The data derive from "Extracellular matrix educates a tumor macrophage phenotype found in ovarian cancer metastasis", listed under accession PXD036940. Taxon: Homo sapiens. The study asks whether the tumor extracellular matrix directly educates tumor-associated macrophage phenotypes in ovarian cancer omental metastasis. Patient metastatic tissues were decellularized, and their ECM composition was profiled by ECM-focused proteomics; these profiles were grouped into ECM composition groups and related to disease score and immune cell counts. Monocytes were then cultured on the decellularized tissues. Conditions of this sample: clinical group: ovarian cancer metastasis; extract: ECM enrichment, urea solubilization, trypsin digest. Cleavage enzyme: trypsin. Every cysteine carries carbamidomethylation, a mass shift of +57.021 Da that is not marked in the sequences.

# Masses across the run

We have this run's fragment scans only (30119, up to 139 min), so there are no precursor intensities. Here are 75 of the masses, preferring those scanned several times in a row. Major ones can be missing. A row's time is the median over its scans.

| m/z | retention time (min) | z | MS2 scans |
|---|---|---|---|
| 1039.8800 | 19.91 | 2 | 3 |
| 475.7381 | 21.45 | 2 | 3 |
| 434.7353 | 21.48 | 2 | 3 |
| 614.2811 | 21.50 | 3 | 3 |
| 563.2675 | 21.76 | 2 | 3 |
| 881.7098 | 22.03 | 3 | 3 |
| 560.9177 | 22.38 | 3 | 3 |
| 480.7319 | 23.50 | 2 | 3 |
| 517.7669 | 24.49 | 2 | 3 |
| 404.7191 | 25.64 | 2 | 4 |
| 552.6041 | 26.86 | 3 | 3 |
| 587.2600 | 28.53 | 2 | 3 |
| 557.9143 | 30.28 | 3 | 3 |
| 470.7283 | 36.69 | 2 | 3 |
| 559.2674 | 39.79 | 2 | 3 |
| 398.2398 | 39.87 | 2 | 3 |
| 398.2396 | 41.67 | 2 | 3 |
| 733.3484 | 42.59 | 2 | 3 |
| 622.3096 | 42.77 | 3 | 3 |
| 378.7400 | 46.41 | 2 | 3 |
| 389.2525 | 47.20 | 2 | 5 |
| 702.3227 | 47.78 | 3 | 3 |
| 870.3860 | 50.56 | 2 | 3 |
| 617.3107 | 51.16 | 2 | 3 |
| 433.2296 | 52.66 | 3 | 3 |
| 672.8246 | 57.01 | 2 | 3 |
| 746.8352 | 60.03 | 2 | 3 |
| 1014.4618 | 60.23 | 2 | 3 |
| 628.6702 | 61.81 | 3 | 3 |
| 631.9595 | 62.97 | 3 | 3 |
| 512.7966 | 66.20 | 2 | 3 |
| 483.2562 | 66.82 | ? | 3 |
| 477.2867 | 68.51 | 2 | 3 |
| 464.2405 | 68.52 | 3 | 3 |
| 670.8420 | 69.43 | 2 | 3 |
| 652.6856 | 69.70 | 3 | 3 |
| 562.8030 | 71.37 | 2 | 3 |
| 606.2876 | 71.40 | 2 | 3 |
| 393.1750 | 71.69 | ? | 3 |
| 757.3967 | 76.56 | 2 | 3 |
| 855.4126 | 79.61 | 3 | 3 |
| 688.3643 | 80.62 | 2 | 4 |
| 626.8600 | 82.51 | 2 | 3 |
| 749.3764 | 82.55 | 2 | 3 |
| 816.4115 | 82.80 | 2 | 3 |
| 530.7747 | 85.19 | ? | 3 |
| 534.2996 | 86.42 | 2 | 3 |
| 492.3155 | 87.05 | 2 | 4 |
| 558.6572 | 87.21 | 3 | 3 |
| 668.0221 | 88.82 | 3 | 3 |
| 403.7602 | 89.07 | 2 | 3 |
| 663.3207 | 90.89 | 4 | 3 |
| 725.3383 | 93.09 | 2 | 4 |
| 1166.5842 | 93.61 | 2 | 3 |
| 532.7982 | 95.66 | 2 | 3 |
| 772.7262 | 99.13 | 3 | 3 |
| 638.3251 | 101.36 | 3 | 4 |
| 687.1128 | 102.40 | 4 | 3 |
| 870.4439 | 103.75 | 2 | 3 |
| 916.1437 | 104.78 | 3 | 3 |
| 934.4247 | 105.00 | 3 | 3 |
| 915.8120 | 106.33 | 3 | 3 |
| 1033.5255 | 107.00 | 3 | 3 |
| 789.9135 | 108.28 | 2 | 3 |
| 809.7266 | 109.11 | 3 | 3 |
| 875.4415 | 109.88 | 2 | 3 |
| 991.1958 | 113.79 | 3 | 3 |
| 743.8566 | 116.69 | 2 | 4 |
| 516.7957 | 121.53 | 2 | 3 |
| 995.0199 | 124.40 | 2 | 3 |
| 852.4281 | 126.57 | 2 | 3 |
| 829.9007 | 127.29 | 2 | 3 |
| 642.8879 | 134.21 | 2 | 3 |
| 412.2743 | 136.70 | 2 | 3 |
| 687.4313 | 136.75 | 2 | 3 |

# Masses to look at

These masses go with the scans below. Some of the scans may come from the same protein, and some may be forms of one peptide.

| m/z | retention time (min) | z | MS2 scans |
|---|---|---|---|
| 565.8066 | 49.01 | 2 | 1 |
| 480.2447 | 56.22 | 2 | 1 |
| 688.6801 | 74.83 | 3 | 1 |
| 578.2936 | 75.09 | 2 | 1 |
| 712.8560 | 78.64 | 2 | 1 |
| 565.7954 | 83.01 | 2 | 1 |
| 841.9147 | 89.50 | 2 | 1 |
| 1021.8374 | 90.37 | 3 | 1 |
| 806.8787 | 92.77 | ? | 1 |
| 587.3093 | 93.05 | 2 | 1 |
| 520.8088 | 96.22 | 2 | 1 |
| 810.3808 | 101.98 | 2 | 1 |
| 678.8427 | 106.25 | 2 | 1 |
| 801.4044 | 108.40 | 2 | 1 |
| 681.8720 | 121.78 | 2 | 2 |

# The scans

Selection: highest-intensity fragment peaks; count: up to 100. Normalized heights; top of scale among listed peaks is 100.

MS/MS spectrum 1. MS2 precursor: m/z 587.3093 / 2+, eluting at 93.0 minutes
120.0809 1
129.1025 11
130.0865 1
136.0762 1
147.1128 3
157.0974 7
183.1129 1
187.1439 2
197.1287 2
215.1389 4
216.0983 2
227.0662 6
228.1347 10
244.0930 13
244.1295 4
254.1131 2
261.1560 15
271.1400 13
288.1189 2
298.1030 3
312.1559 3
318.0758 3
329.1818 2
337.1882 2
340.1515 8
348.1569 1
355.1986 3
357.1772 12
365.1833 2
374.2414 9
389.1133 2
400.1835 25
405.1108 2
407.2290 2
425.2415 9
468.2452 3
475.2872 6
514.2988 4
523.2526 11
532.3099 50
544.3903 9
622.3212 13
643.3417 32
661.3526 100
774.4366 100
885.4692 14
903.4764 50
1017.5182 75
Peak identities:
129.1025  a1
130.0865  y1-NH3
147.1128  y1
157.0974  b1
187.1439  int. TL-CO
197.1287  int. TL-H2O
215.1389  int. TL
216.0983  int. NE-CO
228.1347  int. LN
244.0930  int. NE
244.1295  y2-NH3
254.1131  b2-NH3
261.1560  y2
271.1400  b2
288.1189  int. EGT
329.1818  int. TLN
357.1772  int. NEI
374.2414  y3
400.1835  b3
475.2872  y4
514.2988  y5-H2O
532.3099  y5
643.3417  y6-H2O
661.3526  y6
774.4366  y7
885.4692  y8-H2O
903.4764  y8
1017.5182  y9
Best match: (+43.01)-LNEIEGTLNK, probability 0.80; alternatively other, probability 0.20

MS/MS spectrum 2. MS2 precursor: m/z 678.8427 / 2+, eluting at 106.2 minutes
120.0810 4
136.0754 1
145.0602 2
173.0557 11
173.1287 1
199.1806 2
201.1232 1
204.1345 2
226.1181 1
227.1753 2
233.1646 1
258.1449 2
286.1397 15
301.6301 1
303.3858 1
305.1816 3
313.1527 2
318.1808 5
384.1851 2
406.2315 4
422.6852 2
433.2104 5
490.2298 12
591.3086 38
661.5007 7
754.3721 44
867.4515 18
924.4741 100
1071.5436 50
Peak identities:
120.0810  Imm-F
136.0754  Imm-Y
145.0602  a1
173.0557  b1
204.1345  y2
258.1449  a2
286.1397  b2
305.1816  y3
318.1808  int. IFG
406.2315  y4
433.2104  b3
490.2298  b4
591.3086  y6
754.3721  y7
867.4515  y8
924.4741  y9
1071.5436  y10
Best match: (+43.01)-EIFGLYGQTTGK, probability 0.90

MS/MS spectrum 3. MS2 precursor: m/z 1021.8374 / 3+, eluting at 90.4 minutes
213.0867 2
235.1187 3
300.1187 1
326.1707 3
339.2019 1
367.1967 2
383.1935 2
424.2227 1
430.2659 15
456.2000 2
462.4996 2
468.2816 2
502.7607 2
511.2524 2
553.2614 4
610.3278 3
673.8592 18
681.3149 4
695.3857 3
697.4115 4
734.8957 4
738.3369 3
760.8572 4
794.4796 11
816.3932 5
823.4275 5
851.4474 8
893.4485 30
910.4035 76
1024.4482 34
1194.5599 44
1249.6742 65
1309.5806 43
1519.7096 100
Peak identities:
383.1935  int. P(+15.99)GP(+15.99)V
430.2659  y4
610.3278  b7
673.8592  y14++
697.4115  y7
794.4796  y8
893.4485  y19++
1249.6742  y13
Best match: GIP(+15.99)GP(+15.99)VGEQGLPGSP(+15.99)GPDGPPGPM(+15.99)GPPGLP(+15.99)GLK, probability 0.20; alternatively GIP(+15.99)GPVGEQGLP(+15.99)GSPGP(+15.99)DGPPGPM(+15.99)GPPGLP(+15.99)GLK, probability 0.05; alternatively GIP(+15.99)GP(+15.99)VGEQGLPGSPGP(+15.99)DGPP(+15.99)GPMGPPGLP(+15.99)GLK, probability 0.05; alternatively other, probability 0.70

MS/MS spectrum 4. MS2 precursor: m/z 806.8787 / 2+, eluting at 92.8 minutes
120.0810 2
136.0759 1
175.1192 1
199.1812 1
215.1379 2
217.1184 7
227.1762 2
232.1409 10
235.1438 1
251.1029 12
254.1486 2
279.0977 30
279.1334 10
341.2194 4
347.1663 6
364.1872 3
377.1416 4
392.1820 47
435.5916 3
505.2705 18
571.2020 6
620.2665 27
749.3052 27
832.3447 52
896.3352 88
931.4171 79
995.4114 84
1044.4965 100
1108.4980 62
Peak identities:
136.0759  Imm-Y
175.1192  y1
199.1812  int. LL-CO
227.1762  int. LL
232.1409  y2
251.1029  a2
279.0977  b2
347.1663  y3
364.1872  a3
392.1820  b3
505.2705  b4
620.2665  y6
749.3052  y7
832.3447  y8-CH4SO
896.3352  y8
931.4171  y9-CH4SO
995.4114  y9
1044.4965  y10-CH4SO
1108.4980  y10
Best match: DYLLLVM(+15.99)EGTDDGR, probability 0.99

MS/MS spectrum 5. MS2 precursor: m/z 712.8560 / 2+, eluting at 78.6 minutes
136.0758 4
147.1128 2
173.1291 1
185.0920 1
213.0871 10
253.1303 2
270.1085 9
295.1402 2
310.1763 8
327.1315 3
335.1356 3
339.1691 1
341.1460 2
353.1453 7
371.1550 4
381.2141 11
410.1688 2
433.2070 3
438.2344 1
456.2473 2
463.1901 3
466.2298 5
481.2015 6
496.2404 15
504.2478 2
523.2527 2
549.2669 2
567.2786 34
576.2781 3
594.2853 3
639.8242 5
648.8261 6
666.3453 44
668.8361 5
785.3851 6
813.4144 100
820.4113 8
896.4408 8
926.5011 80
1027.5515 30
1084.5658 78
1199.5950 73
Peak identities:
136.0758  Imm-Y
147.1128  y1
185.0920  int. PN(+0.98)-CO
213.0871  int. PN(+0.98)
270.1085  int. GPN(+0.98)
310.1763  y2
327.1315  int. GPN(+0.98)G
341.1460  b4
371.1550  int. PN(+0.98)GT
381.2141  y3
433.2070  int. FVAD
481.2015  b6-H2O
496.2404  y4
549.2669  y5-H2O
567.2786  y5
594.2853  b7-H2O
639.8242  y12-H2O++
648.8261  y12++
666.3453  y6
813.4144  y7
926.5011  y8
1027.5515  y9
1084.5658  y10
1199.5950  y11
Best match: AGPN(+0.98)GTLFVADAYK, probability 0.99

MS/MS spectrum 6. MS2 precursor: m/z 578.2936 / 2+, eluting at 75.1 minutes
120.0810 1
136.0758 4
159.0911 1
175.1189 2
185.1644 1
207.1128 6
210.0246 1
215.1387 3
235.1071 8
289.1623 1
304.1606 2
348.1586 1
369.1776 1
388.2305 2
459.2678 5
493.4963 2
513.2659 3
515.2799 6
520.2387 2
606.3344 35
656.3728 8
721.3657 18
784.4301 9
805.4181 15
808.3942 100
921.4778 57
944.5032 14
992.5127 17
Peak identities:
120.0810  Imm-F
136.0758  Imm-Y
175.1189  y1
207.1128  a2
235.1071  b2
289.1623  y3
388.2305  y4
459.2678  y5
606.3344  y6
721.3657  y7
808.3942  y8
921.4778  y9
992.5127  y10
Best match: YAISDFAVGGR, probability 0.99

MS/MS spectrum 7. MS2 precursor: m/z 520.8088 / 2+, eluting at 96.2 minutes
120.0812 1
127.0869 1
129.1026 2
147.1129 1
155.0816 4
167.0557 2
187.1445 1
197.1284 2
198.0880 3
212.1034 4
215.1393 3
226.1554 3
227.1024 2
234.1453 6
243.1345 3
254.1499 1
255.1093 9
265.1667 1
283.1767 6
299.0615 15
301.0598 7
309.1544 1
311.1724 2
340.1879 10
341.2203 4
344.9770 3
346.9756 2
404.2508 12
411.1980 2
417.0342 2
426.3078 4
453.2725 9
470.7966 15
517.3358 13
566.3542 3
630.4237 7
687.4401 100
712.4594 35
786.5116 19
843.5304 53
Peak identities:
127.0869  int. PG-CO
129.1026  y1-H2O
147.1129  y1
155.0816  int. PG
198.0880  b2
234.1453  y2
254.1499  int. PGV
255.1093  b3
311.1724  int. PGVG
341.2203  int. GLLG
404.2508  y4
411.1980  b5
470.7966  y10++
517.3358  y5
630.4237  y6
687.4401  y7
786.5116  y8
843.5304  y9
Best match: (+43.01)-GPGVGLLGISK, probability 0.85; alternatively other, probability 0.15

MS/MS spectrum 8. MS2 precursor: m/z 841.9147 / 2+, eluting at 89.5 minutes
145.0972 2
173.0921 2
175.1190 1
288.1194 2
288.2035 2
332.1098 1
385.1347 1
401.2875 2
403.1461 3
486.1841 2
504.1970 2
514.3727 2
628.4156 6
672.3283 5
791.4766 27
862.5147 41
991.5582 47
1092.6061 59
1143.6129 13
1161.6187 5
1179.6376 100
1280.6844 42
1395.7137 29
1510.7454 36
Peak identities:
145.0972  a2
173.0921  b2
175.1190  y1
288.1194  b3
288.2035  y2
332.1098  int. N(+0.98)DT
385.1347  b4-H2O
401.2875  y3
403.1461  b4
486.1841  b5-H2O
504.1970  b5
514.3727  y4
628.4156  y5
791.4766  y6
862.5147  y7
991.5582  y8
1092.6061  y9
1161.6187  y10-H2O
1179.6376  y10
1280.6844  y11
1395.7137  y12
1510.7454  y13
Best match: TAN(+0.98)DTSTEAYNLLLR, probability 0.99

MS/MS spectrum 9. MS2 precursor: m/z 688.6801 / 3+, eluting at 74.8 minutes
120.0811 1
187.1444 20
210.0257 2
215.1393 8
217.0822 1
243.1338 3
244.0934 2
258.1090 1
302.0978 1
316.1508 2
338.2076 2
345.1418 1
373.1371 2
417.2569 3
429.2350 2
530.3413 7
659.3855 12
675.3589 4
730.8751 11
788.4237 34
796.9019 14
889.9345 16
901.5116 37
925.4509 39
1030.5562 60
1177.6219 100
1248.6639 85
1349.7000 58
Peak identities:
120.0811  Imm-F
187.1444  a2
215.1393  b2
243.1338  int. EI
244.0934  int. N(+0.98)Q
258.1090  int. AGE
302.0978  int. GEN(+0.98)
345.1418  int. N(+0.98)QT
373.1371  int. EN(+0.98)Q
417.2569  y3
530.3413  y4
659.3855  y5
675.3589  y11++
730.8751  y12-NH3++
788.4237  y6
796.9019  y13++
889.9345  y15++
901.5116  y7
925.4509  y16++
1030.5562  y8
1177.6219  y9
1248.6639  y10
1349.7000  y11
Best match: TLAGEN(+0.98)QTAFEIEELNRK, probability 0.55; alternatively TLAGENQ(+0.98)TAFEIEELNRK, probability 0.45

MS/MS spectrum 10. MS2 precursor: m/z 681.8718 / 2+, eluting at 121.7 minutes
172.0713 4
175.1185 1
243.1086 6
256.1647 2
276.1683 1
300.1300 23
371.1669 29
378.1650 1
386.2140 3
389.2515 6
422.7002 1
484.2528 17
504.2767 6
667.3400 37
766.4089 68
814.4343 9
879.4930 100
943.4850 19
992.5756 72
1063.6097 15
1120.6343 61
Peak identities:
172.0713  b2
175.1185  y1
243.1086  b3
276.1683  y2
300.1300  b4
371.1669  b5
378.1650  int. VYD
389.2515  y3
484.2528  b6
504.2767  y4
667.3400  y5
766.4089  y6
879.4930  y7
992.5756  y8
1063.6097  y9
1120.6343  y10
Best match: (+43.01)-GAAGALLVYDITR, probability 0.85; alternatively other, probability 0.15

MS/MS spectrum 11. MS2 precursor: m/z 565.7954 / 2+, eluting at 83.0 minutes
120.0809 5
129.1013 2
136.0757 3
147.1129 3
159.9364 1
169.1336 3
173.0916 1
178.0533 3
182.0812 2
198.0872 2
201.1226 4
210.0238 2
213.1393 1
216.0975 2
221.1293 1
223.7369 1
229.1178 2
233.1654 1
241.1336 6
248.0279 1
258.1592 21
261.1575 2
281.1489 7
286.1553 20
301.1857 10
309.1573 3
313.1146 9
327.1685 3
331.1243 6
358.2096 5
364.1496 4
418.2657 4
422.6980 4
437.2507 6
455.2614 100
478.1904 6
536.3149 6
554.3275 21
Peak identities:
120.0809  Imm-F
129.1013  y1-H2O
147.1129  y1
198.0872  b2-H2O
216.0975  b2
301.1857  y3
309.1573  int. PGPG
313.1146  b3-H2O
331.1243  b3
358.2096  y4
364.1496  int. TDF
455.2614  y5
478.1904  b4
554.3275  y6
Best match: (+43.01)-ATDFVVPGPGK, probability 0.90

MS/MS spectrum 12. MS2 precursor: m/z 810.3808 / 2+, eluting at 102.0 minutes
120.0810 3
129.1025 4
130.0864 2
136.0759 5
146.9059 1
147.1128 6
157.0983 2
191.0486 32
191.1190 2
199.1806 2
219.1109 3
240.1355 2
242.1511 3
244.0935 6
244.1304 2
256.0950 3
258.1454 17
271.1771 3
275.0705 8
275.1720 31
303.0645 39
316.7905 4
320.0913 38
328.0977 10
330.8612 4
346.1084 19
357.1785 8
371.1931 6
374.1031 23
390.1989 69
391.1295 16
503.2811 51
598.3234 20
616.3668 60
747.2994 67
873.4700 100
Peak identities:
129.1025  y1-H2O
130.0864  y1-NH3
147.1128  y1
191.0486  b1
242.1511  int. QL
244.0935  int. EN
256.0950  b2-CH4SO
258.1454  y2-NH3
275.1720  y2
320.0913  b2
357.1785  int. ENL
371.1931  int. LEQ
390.1989  y3
391.1295  b3
503.2811  y4
616.3668  y5
747.2994  b6
873.4700  y7
Best match: (+43.01)-M(+15.99)EAENLEQLIDQK, probability 0.90

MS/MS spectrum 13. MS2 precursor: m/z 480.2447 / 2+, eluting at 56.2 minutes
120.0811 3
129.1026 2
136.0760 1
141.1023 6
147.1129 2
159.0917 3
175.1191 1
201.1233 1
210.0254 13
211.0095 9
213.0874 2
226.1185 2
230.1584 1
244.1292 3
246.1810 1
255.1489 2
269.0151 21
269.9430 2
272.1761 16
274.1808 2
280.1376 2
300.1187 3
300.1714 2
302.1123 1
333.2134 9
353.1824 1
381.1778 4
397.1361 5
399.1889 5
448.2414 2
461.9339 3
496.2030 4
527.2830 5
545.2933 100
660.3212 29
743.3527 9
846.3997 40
Peak identities:
129.1026  y1-H2O
147.1129  y1
159.0917  Imm-W
213.0874  int. DP
246.1810  y2
272.1761  a2
300.1187  int. PDS
300.1714  b2
302.1123  int. WD
333.2134  y3
399.1889  int. PDSV
448.2414  y4
527.2830  y5-H2O
545.2933  y5
660.3212  y6
846.3997  y7
Best match: IWDPDSVK, probability 0.99

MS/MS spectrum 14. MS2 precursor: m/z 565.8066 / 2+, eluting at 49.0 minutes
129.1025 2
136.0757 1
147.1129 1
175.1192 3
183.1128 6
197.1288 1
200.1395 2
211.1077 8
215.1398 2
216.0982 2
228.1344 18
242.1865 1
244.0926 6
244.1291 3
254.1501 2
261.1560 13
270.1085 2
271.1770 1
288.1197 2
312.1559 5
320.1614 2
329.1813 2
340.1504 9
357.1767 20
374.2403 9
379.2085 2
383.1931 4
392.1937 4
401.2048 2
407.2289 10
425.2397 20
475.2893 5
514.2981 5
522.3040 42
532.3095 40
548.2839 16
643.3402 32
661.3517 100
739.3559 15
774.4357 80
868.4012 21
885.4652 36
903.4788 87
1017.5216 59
Peak identities:
129.1025  y1-H2O
147.1129  y1
197.1288  int. TL-H2O
200.1395  a2
211.1077  b2-NH3
215.1398  int. TL
216.0982  int. NE-CO
228.1344  b2
244.0926  int. NE
244.1291  y2-NH3
261.1560  y2
270.1085  int. EGT-H2O
288.1197  int. EGT
329.1813  a3
340.1504  b3-NH3
357.1767  b3
374.2403  y3
379.2085  y7-NH3++
401.2048  int. IEGT
475.2893  y4
514.2981  y5-H2O
532.3095  y5
643.3402  y6-H2O
661.3517  y6
739.3559  b7-H2O
774.4357  y7
885.4652  y8-H2O
903.4788  y8
1017.5216  y9
Best match: LNEIEGTLNK, probability 0.99

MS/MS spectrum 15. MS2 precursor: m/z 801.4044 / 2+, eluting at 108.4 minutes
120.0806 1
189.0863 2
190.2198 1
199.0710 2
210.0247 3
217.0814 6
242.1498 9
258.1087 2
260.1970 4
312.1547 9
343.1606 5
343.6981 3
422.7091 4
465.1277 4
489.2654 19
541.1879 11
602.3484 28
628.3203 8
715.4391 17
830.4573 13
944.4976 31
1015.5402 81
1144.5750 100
Peak identities:
189.0863  a2
199.0710  b2-H2O
217.0814  b2
242.1498  int. LQ
258.1087  int. QE
260.1970  y2
312.1547  b3-H2O
343.1606  int. NDI
489.2654  y4
602.3484  y5
628.3203  y11-NH3++
715.4391  y6
830.4573  y7
944.4976  y8
1015.5402  y9
1144.5750  y10
Best match: DTLQEANDILNN(+0.98)LK, probability 0.55; alternatively DTLQEANDILN(+0.98)NLK, probability 0.40

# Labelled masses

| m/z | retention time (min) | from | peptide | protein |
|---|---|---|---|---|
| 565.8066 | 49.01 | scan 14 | LNEIEGTLNK | LAMC1 |
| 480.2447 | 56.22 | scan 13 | IWDPDSVK | DPYSL2 |
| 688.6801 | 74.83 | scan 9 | TLAGEN(+0.98)QTAFEIEELNRK (site uncertain) | LAMC1 |
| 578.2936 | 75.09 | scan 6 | YAISDFAVGGR | LAMC1 |
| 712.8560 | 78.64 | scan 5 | AGPN(+0.98)GTLFVADAYK | APMAP |
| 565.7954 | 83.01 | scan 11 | (+43.01)-ATDFVVPGPGK | IDH1 |
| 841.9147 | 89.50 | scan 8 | TAN(+0.98)DTSTEAYNLLLR | LAMC1 |
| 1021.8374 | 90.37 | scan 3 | GIP(+15.99)GP(+15.99)VGEQGLPGSP(+15.99)GPDGPPGPM(+15.99)GPPGLP(+15.99)GLK (only a guess) | COL5A1, if the peptide is right |
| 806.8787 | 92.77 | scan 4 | DYLLLVM(+15.99)EGTDDGR | APMAP |
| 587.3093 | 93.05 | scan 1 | (+43.01)-LNEIEGTLNK (uncertain) | LAMC1, if the peptide is right |
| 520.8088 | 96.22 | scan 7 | (+43.01)-GPGVGLLGISK | ACOT1 (or a close relative) |
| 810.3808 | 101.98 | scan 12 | (+43.01)-M(+15.99)EAENLEQLIDQK | LAMC1 |
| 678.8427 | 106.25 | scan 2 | (+43.01)-EIFGLYGQTTGK | SAR1A |
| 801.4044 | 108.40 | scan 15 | DTLQEANDILNN(+0.98)LK (site uncertain) | LAMC1 |
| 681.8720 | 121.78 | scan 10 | (+43.01)-GAAGALLVYDITR | RAB2A (or a close relative) |

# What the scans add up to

- Scans 4 and 5: 2 peptides of Adipocyte plasma membrane-associated protein (APMAP, Q9HDC9). These scans cover residues 157-170 and 225-238 of its 416 residues.
- Scans 6, 8, 9, 12, 14 and 15: 6 peptides of Laminin subunit gamma-1 (LAMC1, P11047). These scans cover residues 275-285, 1203-1235, 1291-1303, 1358-1371 and 1535-1544 of its 1609 residues. Scan 1 may belong here too.